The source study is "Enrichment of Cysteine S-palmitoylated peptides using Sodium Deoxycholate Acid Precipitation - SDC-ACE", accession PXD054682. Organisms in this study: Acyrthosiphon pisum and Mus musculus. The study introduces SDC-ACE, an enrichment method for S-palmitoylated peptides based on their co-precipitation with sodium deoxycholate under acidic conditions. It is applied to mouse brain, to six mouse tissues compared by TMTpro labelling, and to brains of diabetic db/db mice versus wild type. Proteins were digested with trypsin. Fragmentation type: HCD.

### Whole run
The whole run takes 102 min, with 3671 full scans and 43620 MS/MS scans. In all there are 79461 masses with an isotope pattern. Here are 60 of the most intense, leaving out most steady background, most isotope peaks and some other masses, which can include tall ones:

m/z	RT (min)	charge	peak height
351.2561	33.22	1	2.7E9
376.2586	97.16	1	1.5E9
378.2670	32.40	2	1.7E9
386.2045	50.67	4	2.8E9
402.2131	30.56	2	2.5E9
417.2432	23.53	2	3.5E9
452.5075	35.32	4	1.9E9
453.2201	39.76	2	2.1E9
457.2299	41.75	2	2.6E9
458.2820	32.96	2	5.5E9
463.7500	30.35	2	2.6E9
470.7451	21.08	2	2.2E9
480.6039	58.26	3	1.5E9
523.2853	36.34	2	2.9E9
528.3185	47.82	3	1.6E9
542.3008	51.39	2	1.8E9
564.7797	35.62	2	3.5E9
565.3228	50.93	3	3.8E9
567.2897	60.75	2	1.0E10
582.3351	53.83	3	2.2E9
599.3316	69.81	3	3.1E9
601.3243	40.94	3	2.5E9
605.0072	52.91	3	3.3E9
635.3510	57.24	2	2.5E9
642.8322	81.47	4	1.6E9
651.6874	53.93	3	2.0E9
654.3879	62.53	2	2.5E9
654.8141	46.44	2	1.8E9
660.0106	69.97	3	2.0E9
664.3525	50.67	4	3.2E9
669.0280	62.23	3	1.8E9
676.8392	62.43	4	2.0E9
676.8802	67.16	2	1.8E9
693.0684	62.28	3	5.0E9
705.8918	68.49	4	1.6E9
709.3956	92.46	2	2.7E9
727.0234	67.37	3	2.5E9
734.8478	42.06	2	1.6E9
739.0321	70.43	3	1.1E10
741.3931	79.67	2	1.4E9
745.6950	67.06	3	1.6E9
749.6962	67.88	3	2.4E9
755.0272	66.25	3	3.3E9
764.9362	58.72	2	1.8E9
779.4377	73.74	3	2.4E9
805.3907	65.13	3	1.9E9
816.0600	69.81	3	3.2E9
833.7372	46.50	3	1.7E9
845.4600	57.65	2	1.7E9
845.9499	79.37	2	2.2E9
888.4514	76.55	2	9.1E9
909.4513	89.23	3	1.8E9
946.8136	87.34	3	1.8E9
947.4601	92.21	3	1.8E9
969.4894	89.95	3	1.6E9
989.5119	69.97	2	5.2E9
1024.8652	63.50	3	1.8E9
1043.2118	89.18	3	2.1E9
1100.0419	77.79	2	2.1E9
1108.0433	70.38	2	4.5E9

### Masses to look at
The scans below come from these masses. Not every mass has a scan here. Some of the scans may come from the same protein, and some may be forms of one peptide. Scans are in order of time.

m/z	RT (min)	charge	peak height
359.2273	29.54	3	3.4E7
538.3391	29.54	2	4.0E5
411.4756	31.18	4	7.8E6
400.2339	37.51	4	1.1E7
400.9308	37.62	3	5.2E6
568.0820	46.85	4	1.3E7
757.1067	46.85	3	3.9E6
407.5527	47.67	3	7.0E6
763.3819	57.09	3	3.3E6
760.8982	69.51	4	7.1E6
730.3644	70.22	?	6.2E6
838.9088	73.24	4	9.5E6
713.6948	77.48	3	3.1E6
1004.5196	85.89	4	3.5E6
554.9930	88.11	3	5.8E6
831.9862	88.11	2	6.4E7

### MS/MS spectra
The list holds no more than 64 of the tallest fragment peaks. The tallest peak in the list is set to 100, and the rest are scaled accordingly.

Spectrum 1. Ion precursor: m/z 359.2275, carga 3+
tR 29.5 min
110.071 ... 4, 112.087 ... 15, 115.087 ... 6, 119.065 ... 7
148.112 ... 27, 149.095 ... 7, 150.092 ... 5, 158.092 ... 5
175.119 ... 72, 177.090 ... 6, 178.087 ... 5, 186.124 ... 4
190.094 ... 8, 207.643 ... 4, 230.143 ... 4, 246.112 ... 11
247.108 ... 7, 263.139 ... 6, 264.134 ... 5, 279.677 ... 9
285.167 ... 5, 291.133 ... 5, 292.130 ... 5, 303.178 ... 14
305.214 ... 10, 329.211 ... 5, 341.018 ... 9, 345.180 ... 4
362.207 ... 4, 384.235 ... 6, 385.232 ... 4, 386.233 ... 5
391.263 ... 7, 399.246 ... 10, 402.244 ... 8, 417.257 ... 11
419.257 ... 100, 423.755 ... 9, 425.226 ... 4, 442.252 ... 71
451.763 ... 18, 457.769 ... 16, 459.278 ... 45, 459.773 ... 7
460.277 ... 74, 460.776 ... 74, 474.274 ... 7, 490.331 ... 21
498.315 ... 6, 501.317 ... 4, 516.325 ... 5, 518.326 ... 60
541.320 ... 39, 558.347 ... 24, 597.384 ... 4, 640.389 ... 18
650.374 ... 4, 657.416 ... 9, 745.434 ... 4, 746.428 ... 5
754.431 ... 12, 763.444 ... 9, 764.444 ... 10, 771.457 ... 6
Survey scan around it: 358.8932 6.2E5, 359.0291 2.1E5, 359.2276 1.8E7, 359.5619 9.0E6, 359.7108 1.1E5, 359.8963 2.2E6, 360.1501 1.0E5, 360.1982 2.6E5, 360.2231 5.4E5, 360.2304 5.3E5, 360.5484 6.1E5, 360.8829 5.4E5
Ion assignments:
  175.12 y1 +R
  459.28 y4 +GAR
  230.14 y4^2+
  558.35 y5 +V
  279.68 y5^2+
  657.42 y6 +V
  329.21 y6^2+
  419.26 b1 +[TMTpro]-N
  518.33 b2 +V
  158.09 y1-17
  385.23 y3-17
  442.25 y4-17
  541.32 y5-17
  640.39 y6-17
  391.26 a1
  490.33 a2
  285.17 internal GAR
  384.24 internal VGAR
  112.09 R-17 immonium
  305.21 intact tag
Matches:
* [TMTpro]-NVVGARR	95%
Source protein: 14-3-3 protein beta/alpha (Ywhab, Q9CQV8) (or a close relative)

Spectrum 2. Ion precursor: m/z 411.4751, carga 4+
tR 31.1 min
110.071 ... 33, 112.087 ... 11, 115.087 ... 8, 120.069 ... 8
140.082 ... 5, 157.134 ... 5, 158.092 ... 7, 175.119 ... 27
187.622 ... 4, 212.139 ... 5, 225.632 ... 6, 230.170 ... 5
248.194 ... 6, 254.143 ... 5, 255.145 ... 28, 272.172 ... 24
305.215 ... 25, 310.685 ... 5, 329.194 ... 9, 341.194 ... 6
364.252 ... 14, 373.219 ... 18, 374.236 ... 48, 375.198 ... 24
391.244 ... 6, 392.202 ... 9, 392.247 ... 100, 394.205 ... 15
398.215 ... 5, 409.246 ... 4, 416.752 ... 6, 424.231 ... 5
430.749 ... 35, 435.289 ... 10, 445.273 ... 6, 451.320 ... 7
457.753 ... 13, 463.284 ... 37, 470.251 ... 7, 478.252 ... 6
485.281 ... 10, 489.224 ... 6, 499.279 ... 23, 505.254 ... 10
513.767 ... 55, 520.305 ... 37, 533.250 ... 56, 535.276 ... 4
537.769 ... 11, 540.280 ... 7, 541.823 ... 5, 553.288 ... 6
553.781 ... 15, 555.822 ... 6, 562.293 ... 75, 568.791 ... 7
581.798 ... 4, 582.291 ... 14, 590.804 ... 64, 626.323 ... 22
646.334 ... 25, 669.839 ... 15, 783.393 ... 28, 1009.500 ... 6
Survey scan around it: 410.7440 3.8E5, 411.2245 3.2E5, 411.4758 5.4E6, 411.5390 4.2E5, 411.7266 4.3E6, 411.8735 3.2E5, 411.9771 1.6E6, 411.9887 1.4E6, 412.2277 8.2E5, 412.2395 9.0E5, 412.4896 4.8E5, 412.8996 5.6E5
Ion assignments:
  175.12 y1 +R
  272.17 y2 +P
  373.22 y3 +T
  533.25 y4 +C[Carbamidomethyl]
  646.33 y5 +L
  783.39 y6 +H
  392.20 y6^2+
  470.25 y7^2+ +R
  513.77 y8^2+ +S
  562.29 y9^2+ +P
  375.20 y9^3+
  590.80 y10^2+ +G
  394.21 y10^3+
  626.32 y11^2+ +A
  392.25 b1 +[TMTpro]-S
  463.28 b2 +A
  520.31 b3 +G
  430.75 b6^2+ +PSR
  499.28 b7^2+ +H
  555.82 b8^2+ +L
  424.23 b9^3+ +C[Carbamidomethyl]
  158.09 y1-17
  255.15 y2-17
  1009.50 y8-17
  505.25 y8-17^2+
  553.29 y9-18^2+
  553.78 y9-17^2+
  581.80 y10-18^2+
  582.29 y10-17^2+
  445.27 b2-18
  364.25 a1
  435.29 a2
  341.19 internal PSR
  398.22 internal GPSR
  478.25 internal PSRH
  110.07 H immonium
  112.09 R-17 immonium
  305.22 intact tag
Matches:
* [TMTpro]-SAGPSRHLC[Carbamidomethyl]TPR	99%
Source protein: Cadherin-16 (Cdh16, O88338)

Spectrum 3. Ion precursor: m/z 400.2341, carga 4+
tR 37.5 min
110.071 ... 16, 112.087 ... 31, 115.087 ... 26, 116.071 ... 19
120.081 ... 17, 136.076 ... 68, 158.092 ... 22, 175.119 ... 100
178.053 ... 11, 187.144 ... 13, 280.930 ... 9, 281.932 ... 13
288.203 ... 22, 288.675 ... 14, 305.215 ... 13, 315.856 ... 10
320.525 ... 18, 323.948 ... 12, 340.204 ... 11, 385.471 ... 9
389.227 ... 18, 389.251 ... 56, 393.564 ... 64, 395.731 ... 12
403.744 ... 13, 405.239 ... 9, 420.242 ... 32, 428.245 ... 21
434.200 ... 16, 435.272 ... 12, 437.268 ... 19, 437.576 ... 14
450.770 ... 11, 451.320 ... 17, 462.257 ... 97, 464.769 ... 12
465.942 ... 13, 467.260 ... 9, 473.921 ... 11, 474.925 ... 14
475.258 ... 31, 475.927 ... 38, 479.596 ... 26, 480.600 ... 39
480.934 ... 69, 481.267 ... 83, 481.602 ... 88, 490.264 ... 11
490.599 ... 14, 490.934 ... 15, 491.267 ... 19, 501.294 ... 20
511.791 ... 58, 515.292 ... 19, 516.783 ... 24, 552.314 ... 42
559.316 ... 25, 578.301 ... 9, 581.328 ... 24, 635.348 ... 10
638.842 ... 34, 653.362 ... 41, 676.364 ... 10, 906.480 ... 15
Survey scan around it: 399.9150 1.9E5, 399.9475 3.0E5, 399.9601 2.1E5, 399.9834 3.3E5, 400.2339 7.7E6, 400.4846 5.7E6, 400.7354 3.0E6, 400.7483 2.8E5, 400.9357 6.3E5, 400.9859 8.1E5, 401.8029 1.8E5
Ion assignments:
  175.12 y1 +R
  288.20 y2 +I
  389.25 y3 +T
  552.31 y4 +Y
  653.36 y5 +T
  405.24 y6^2+ +R
  462.26 y8^2+ +GG
  511.79 y9^2+ +V
  393.56 y10^3+ +R
  420.24 b1 +[TMTpro]-D
  288.68 b2^2+ +R
  315.86 b6^3+
  437.58 b9^3+ +TYT
  158.09 y1-17
  635.35 y5-18
  906.48 y8-17
  581.33 y10-17^2+
  559.32 b2-17
  464.77 b6-17^2+
  515.29 b7-17^2+
  395.73 parent-18^4+
  112.09 R-17 immonium
  136.08 Y immonium
  305.22 intact tag
Matches:
* [TMTpro]-DRVGGRTYTIR	99%
Source protein: Amine oxidase [flavin-containing] B (Maob, Q8BW75)

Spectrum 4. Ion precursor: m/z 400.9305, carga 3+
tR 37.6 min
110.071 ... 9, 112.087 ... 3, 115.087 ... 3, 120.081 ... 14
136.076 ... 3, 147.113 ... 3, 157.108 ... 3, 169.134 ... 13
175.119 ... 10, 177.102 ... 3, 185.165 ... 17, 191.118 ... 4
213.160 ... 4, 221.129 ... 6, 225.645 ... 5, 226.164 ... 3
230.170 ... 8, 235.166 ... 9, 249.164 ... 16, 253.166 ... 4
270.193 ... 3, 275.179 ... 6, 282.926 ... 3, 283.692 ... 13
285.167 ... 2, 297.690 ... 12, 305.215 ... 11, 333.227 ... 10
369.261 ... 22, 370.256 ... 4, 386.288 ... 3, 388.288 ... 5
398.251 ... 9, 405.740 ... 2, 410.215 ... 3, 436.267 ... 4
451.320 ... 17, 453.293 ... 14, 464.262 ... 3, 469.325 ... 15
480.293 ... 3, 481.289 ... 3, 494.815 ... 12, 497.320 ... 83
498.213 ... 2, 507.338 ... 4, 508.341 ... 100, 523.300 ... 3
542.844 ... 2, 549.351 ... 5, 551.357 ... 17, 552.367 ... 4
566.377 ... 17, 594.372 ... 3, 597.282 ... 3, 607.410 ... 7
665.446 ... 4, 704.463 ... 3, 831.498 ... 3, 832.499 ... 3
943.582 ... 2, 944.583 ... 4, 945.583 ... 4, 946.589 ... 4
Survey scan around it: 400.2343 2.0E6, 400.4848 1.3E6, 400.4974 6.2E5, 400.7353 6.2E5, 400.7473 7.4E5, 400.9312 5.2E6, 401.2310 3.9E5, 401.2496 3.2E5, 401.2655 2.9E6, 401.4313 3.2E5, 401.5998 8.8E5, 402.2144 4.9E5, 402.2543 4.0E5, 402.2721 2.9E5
Ion assignments:
  451.32 y1 +K[TMTpro]
  226.16 y1^2+
  508.34 y2 +G
  607.41 y3 +V
  704.46 y4 +P
  494.82 y6^2+ +RQ
  551.36 y7^2+ +L
  213.16 b2 +VL
  369.26 b3 +R
  497.32 b4 +Q
  249.16 b4^2+
  594.37 b5 +P
  297.69 b5^2+
  542.84 y7-17^2+
  480.29 b4-17
  185.17 a2
  469.33 a4
  566.38 a5
  270.19 internal LR
  285.17 internal RQ
  398.25 internal LRQ
  481.29 internal RQPV
  112.09 R-17 immonium
  305.22 intact tag
Matches:
* VLRQPVGK[TMTpro]	99%
Source protein: Amine oxidase [flavin-containing] B (Maob, Q8BW75)

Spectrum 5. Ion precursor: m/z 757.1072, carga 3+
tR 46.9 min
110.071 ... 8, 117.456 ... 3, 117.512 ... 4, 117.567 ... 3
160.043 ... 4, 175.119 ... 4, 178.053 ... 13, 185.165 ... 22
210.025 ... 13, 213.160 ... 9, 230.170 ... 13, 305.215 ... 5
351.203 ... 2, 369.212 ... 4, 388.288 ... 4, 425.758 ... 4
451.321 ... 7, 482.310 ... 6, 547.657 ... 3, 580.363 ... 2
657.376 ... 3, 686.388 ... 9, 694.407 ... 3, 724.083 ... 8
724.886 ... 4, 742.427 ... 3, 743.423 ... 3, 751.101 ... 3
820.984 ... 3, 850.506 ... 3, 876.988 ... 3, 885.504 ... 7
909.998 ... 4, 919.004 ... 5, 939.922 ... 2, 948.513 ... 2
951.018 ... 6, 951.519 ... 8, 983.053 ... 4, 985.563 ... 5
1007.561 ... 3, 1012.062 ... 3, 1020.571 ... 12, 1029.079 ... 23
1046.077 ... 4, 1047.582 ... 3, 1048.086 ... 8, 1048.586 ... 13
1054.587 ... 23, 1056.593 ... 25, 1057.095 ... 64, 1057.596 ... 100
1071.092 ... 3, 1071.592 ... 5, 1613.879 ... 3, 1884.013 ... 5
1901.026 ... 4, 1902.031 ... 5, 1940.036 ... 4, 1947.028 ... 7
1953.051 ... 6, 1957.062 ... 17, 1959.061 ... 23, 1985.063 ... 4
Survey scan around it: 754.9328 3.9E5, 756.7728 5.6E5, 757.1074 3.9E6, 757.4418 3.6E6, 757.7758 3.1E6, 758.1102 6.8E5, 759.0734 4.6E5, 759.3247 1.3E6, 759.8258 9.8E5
Ion assignments:
  451.32 y1 +K[TMTpro]
  580.36 y2 +E
  694.41 y3 +N
  850.51 y4 +R
  425.76 y4^2+
  820.98 y8^2+
  885.50 y9^2+ +E
  985.56 y11^2+ +SI
  657.38 y11^3+
  1029.08 y12^2+ +S
  686.39 y12^3+
  724.08 y13^3+ +I
  213.16 b2 +VI
  910.00 b13^2+
  876.99 y9-17^2+
  1020.57 y12-17^2+
  369.21 b4-18
  185.17 a2
  751.10 parent-18^3+
  305.22 intact tag
Matches:
* VISSIEQK[TMTpro]TERNEK[TMTpro]	99%
Source protein: 14-3-3 protein beta/alpha (Ywhab, Q9CQV8)

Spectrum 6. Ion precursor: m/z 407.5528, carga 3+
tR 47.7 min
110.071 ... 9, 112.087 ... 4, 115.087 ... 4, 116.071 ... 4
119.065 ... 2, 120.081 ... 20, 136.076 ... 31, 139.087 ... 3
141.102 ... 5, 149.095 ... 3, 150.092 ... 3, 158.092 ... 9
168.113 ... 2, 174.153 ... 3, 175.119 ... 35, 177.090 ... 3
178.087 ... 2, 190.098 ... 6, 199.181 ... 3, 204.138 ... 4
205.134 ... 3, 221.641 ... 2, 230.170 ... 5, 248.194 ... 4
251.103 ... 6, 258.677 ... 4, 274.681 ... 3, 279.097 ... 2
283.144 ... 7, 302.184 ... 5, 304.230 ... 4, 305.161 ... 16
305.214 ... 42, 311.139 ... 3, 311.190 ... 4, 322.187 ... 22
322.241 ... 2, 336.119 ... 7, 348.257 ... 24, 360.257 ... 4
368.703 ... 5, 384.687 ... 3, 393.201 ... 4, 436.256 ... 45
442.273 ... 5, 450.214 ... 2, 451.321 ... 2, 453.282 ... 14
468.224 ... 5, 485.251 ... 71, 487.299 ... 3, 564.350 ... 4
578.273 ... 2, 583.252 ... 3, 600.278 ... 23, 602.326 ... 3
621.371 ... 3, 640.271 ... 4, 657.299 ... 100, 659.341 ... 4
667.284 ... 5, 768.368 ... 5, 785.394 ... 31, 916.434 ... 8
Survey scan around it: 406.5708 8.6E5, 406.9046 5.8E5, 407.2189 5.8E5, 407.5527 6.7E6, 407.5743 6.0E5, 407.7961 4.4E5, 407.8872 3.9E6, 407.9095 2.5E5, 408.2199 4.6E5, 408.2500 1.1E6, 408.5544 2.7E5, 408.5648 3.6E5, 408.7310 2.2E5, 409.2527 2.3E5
Ion assignments:
  175.12 y1 +R
  322.19 y2 +F
  485.25 y3 +Y
  600.28 y4 +D
  657.30 y5 +G
  564.35 b2 +MK[TMTpro]
  621.37 b3 +G
  311.19 b3^2+
  368.70 b4^2+ +D
  158.09 y1-17
  305.16 y2-17
  468.22 y3-17
  583.25 y4-17
  640.27 y5-17
  302.18 b3-18^2+
  251.10 internal DY-28
  279.10 internal DY
  283.14 internal YF-28
  311.14 internal YF
  336.12 internal GDY
  112.09 R-17 immonium
  120.08 F immonium
  136.08 Y immonium
  305.21 intact tag
Matches:
* MK[TMTpro]GDYFR	99%
Source protein: 14-3-3 protein beta/alpha (Ywhab, Q9CQV8) (or a close relative)

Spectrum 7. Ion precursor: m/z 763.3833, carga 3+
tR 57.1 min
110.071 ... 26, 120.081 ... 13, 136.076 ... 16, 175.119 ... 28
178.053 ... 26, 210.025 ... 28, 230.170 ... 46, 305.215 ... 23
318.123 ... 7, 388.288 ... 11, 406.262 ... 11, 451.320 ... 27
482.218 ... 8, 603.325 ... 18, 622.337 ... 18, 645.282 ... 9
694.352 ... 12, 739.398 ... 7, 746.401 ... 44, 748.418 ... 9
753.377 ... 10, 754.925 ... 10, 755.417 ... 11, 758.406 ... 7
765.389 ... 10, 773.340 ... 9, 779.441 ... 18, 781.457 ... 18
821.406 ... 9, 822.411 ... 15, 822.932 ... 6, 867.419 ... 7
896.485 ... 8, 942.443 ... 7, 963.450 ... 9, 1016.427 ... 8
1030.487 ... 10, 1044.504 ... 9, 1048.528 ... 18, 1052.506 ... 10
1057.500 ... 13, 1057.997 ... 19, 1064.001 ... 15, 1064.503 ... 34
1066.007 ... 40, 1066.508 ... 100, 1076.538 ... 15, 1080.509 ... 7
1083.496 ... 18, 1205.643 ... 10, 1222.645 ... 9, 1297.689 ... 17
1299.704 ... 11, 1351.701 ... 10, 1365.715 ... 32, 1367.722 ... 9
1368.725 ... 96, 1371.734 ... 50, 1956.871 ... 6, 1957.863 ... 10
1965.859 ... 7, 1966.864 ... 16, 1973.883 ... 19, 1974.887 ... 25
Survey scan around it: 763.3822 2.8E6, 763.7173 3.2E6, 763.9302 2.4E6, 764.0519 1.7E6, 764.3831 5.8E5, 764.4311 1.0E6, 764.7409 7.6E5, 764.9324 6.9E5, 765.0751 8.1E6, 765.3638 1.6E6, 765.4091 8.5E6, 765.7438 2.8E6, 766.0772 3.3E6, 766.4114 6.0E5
Ion assignments:
  175.12 y1 +R
  482.22 y3 +FC[Carbamidomethyl]
  645.28 y4 +Y
  773.34 y5 +Q
  1205.64 y6 +K[TMTpro]
  603.33 y6^2+
  406.26 b1 +[TMTpro]-T
  622.34 b3 +SE
  753.38 b4 +M
  867.42 b5 +N
  1083.50 b7 +TD
  758.41 b8^2+ +K[TMTpro]
  318.12 y2-17
  120.08 F immonium
  136.08 Y immonium
  305.22 intact tag
Matches:
* [TMTpro]-TSEMNTDK[TMTpro]QYFC[Carbamidomethyl]R	99%
Source protein: 60S ribosomal export protein NMD3 (Nmd3, Q99L48)

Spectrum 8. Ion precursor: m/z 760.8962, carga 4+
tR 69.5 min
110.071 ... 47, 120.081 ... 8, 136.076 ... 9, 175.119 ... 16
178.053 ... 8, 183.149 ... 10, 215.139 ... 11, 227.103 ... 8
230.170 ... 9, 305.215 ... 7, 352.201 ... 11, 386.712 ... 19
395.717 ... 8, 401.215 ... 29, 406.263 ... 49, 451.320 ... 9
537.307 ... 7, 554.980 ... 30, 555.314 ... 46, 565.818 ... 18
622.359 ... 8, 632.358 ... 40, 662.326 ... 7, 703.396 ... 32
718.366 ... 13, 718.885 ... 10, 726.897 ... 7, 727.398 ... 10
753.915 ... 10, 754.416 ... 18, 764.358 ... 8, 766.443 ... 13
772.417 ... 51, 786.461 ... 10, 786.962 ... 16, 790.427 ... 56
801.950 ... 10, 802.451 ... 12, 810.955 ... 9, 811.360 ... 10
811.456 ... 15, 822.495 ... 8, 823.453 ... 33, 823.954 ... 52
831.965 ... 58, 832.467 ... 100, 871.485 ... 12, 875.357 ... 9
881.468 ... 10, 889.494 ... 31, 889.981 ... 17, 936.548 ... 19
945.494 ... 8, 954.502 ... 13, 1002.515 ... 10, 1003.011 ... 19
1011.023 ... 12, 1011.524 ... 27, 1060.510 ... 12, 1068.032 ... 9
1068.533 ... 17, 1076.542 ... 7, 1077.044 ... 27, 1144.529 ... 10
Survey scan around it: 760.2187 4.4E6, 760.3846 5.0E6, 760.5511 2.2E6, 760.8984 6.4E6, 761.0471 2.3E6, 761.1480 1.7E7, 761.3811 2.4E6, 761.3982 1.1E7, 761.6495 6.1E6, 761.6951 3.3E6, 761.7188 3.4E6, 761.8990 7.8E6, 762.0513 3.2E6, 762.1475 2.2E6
Ion assignments:
  175.12 y1 +R
  822.50 y7
  726.90 y12^2+
  831.97 y14^2+ +PI
  554.98 y14^3+
  1011.02 y17^2+ +NED
  1076.54 y18^2+ +M
  406.26 b1 +[TMTpro]-T
  632.36 b3 +PE
  703.40 b4 +A
  790.43 b5 +S
  889.49 b6 +V
  823.45 y14-17^2+
  945.49 y16-17^2+
  1068.03 y18-17^2+
  772.42 b5-18
  871.49 b6-18
  305.22 intact tag
  555.31 y14^3+ isotope
  727.40 y12^2+ isotope
  823.95 y14-17^2+ isotope
  832.47 y14^2+ isotope
  1011.52 y17^2+ isotope
  1068.53 y18-17^2+ isotope
Matches:
* [TMTpro]-TPEASVMNEDPISNLC[Carbamidomethyl]RPPLRSPR	90%
Source protein: Torsin-1A-interacting protein 1 (Tor1aip1, Q921T2)

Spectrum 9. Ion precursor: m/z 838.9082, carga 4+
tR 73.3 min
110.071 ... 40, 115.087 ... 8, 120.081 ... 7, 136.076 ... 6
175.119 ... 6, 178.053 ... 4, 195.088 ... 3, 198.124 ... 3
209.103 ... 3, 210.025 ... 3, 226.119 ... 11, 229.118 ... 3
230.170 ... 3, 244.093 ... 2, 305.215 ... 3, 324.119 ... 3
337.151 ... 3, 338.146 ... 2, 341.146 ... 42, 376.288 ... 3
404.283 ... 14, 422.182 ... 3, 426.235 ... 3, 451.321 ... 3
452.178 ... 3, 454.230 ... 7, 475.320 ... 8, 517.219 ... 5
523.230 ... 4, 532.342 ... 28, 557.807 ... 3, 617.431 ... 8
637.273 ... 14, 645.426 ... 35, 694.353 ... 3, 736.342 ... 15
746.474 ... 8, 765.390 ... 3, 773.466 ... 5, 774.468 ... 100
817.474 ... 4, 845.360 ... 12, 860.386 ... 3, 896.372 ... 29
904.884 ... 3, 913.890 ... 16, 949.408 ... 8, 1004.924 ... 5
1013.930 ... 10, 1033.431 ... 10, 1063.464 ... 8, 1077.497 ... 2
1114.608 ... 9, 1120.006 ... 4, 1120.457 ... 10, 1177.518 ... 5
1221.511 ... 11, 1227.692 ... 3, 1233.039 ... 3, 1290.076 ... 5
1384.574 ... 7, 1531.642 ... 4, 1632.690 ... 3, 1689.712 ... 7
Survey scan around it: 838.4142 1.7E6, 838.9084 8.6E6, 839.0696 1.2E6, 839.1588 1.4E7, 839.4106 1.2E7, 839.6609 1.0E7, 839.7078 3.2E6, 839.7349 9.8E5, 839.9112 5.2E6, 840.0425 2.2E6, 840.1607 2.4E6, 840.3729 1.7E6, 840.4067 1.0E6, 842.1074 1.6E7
Ion assignments:
  175.12 y1 +R
  422.18 y3 +SC[Carbamidomethyl]
  523.23 y4 +T
  637.27 y5 +N
  736.34 y6 +V
  896.37 y7 +C[Carbamidomethyl]
  1033.43 y8 +H
  517.22 y8^2+
  1120.46 y9 +S
  1221.51 y10 +T
  1384.57 y11 +Y
  1531.64 y12 +F
  1632.69 y13 +T
  1689.71 y14 +G
  845.36 y14^2+
  913.89 y15^2+ +H
  949.41 y16^2+ +A
  1013.93 y17^2+ +E
  1063.46 y18^2+ +V
  1120.01 y19^2+ +L
  1177.52 y20^2+ +D
  1290.08 y22^2+ +PQ
  860.39 y22^3+
  404.28 b1 +[TMTpro]-V
  475.32 b2 +A
  532.34 b3 +G
  645.43 b4 +L
  774.47 b5 +E
  1114.61 b8 +PQD
  1227.69 b9 +L
  904.88 y15-18^2+
  1004.92 y17-18^2+
  1233.04 y21-17^2+
  376.29 a1
  617.43 a4
  746.47 a5
  195.09 internal HG
  198.12 internal PQ-28
  209.10 internal AH
  226.12 internal PQ
  229.12 internal DL
  244.09 internal QD
  338.15 internal EAH
  341.15 internal PQD
  454.23 internal PQDL
  110.07 H immonium
  120.08 F immonium
  136.08 Y immonium
  305.22 intact tag
Matches:
* [TMTpro]-VAGLEPQDLVEAHGTFYTSHC[Carbamidomethyl]VNTSC[Carbamidomethyl]R	99%
Source protein: NAD-dependent protein deacetylase sirtuin-2 (Sirt2, Q8VDQ8)

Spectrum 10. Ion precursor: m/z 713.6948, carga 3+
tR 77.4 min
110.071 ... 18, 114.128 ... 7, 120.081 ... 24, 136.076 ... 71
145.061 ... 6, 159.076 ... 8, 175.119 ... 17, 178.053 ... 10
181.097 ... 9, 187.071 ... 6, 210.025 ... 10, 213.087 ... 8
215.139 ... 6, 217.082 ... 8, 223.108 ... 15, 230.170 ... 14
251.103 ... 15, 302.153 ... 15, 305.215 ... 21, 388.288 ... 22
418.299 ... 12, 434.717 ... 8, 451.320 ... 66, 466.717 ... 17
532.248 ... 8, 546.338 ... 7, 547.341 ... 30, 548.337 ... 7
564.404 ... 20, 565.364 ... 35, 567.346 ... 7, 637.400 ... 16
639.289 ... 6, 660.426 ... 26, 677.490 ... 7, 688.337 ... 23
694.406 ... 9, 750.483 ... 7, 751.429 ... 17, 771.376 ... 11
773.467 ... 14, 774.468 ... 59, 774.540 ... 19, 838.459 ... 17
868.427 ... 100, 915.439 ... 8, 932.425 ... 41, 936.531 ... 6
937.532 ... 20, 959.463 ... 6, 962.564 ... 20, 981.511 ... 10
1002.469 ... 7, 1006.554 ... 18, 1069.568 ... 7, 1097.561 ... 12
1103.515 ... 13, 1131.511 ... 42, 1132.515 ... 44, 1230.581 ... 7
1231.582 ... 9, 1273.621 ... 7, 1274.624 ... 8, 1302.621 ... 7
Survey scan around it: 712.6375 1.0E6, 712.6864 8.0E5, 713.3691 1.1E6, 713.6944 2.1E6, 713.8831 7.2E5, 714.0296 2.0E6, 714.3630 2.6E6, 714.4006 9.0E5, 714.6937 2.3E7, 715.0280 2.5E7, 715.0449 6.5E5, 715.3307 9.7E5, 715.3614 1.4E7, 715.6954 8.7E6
Ion assignments:
  451.32 y1 +K[TMTpro]
  565.36 y2 +N
  694.41 y3 +E
  751.43 y4 +G
  838.46 y5 +S
  639.29 b5
  915.44 b7 +YL
  1002.47 b8 +S
  1131.51 b9 +E
  1230.58 b10 +V
  548.34 y2-17
  145.06 a2
  1103.52 a9
  120.08 F immonium
  136.08 Y immonium
  305.22 intact tag
  1132.52 b9 isotope
  1231.58 b10 isotope
Matches:
* GDYFRYLSEVASGENK[TMTpro]	99%
Source protein: 14-3-3 protein beta/alpha (Ywhab, Q9CQV8)

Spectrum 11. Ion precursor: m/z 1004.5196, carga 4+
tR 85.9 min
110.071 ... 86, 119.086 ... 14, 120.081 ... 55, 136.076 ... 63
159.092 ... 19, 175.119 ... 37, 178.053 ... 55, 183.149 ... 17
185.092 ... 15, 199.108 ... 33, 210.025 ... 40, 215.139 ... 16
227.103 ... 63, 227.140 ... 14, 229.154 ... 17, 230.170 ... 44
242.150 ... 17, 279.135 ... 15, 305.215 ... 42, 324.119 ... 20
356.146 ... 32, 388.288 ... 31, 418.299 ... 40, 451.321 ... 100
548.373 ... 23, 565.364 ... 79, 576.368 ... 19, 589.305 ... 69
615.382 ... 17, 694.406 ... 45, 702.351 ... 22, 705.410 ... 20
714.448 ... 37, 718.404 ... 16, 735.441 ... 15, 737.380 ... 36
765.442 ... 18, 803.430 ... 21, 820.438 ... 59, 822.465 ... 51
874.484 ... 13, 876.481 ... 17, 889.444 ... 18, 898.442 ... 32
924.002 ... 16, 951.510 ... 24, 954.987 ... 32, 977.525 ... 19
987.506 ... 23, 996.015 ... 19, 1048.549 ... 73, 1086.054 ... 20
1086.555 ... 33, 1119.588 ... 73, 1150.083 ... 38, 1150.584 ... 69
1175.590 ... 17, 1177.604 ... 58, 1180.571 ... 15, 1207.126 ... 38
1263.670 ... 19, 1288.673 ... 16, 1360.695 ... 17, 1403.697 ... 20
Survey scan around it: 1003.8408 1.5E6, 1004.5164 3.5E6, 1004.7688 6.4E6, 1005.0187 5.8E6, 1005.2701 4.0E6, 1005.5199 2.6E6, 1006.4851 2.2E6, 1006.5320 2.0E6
Ion assignments:
  451.32 y1 +K[TMTpro]
  565.36 y2 +N
  694.41 y3 +E
  765.44 y4 +A
  822.47 y5 +G
  951.51 y6 +E
  1177.60 y8 +PE
  589.31 y8^2+
  1403.70 y10 +PE
  702.35 y10^2+
  418.30 b1 +[TMTpro]-L
  576.37 b3 +SA
  705.41 b4 +E
  820.44 b5 +D
  1048.55 b7 +LD
  1119.59 b8 +A
  1360.70 b11 +PGS
  898.44 b15^2+
  954.99 b16^2+ +I
  1086.05 b18^2+ +VY
  1150.08 b19^2+ +Q
  889.44 b15-18^2+
  996.02 b17-17^2+
  548.37 a3
  185.09 internal SP
  199.11 internal PE-28
  227.10 internal PE
  242.15 internal QL
  356.15 internal EPE
  110.07 H immonium
  136.08 Y immonium
  305.22 intact tag
  1086.56 b18^2+ isotope
  1150.58 b19^2+ isotope
Matches:
* [TMTpro]-LSAEDLDAPGSPNSHIVYQLLSPEPEEGAENK[TMTpro]	99%
Source protein: Cadherin-16 (Cdh16, O88338)

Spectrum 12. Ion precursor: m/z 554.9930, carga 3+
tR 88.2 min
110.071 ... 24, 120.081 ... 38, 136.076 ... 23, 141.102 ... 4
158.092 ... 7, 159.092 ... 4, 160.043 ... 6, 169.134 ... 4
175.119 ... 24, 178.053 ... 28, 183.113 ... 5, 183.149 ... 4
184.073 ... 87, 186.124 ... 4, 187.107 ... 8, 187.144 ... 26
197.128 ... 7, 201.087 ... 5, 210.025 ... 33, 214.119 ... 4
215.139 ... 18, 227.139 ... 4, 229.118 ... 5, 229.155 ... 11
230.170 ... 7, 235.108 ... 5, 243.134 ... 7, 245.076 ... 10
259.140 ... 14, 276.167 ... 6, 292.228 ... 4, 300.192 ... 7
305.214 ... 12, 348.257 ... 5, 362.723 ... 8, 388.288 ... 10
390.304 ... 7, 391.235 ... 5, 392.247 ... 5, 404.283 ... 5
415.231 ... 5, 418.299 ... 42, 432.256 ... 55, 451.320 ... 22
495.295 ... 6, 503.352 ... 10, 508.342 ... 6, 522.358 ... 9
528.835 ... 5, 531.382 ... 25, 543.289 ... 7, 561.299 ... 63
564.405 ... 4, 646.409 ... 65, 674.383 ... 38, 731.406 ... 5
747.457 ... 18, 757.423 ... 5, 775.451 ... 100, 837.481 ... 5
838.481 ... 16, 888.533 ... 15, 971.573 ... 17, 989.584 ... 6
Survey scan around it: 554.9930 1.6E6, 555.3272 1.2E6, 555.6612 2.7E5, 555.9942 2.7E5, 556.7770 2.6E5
Ion assignments:
  175.12 y1 +R
  276.17 y2 +T
  432.26 y4 +GV
  561.30 y5 +E
  674.38 y6 +L
  418.30 b1 +[TMTpro]-L
  531.38 b2 +L
  646.41 b3 +D
  775.45 b4 +E
  888.53 b5 +L
  989.58 b6 +T
  158.09 y1-17
  259.14 y2-17
  415.23 y4-17
  543.29 y5-18
  757.42 y7-18
  971.57 b6-18
  390.30 a1
  747.46 a4
  187.14 internal LT-28
  197.13 internal LT-18
  215.14 internal LT
  229.12 internal LD
  243.13 internal EL
  245.08 internal DE
  305.21 intact tag
Matches:
* [TMTpro]-LLDELTLEGVTR	99%
Source protein: NAD-dependent protein deacetylase sirtuin-2 (Sirt2, Q8VDQ8)

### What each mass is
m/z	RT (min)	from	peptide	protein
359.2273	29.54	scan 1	[TMTpro]-NVVGARR	Ywhab (or a close relative)
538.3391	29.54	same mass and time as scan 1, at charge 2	[TMTpro]-NVVGARR	Ywhab (or a close relative)
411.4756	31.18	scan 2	[TMTpro]-SAGPSRHLC[Carbamidomethyl]TPR	Cdh16
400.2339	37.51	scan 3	[TMTpro]-DRVGGRTYTIR	Maob
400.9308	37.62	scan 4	VLRQPVGK[TMTpro]	Maob
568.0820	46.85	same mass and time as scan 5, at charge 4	VISSIEQK[TMTpro]TERNEK[TMTpro]	Ywhab
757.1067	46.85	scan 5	VISSIEQK[TMTpro]TERNEK[TMTpro]	Ywhab
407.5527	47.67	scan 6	MK[TMTpro]GDYFR	Ywhab (or a close relative)
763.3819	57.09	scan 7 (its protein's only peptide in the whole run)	[TMTpro]-TSEMNTDK[TMTpro]QYFC[Carbamidomethyl]R	Nmd3 (rests on one peptide)
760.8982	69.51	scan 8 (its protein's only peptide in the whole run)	[TMTpro]-TPEASVMNEDPISNLC[Carbamidomethyl]RPPLRSPR	Tor1aip1 (rests on one peptide)
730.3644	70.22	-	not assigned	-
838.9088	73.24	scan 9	[TMTpro]-VAGLEPQDLVEAHGTFYTSHC[Carbamidomethyl]VNTSC[Carbamidomethyl]R	Sirt2
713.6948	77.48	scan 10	GDYFRYLSEVASGENK[TMTpro]	Ywhab
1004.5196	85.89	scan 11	[TMTpro]-LSAEDLDAPGSPNSHIVYQLLSPEPEEGAENK[TMTpro]	Cdh16
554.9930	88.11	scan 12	[TMTpro]-LLDELTLEGVTR	Sirt2
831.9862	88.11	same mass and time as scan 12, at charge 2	[TMTpro]-LLDELTLEGVTR	Sirt2

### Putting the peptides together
- Scans 1, 5, 6 and 10: 4 peptides of 14-3-3 protein beta/alpha (Ywhab, Q9CQV8). These scans cover residues 52-58, 63-76 and 123-140 of its 246 residues. 2 of the peptides could also come from a close relative.
- Scans 2 and 11: 2 peptides of Cadherin-16 (Cdh16, O88338). These scans cover residues 360-391 and 670-681 of its 830 residues.
- Scans 3 and 4: 2 peptides of Amine oxidase [flavin-containing] B (Maob, Q8BW75). These scans cover residues 37-47 and 413-420 of its 520 residues.
- Scans 9 and 12: 2 peptides of NAD-dependent protein deacetylase sirtuin-2 (Sirt2, Q8VDQ8). These scans cover residues 58-69 and 175-201 of its 389 residues.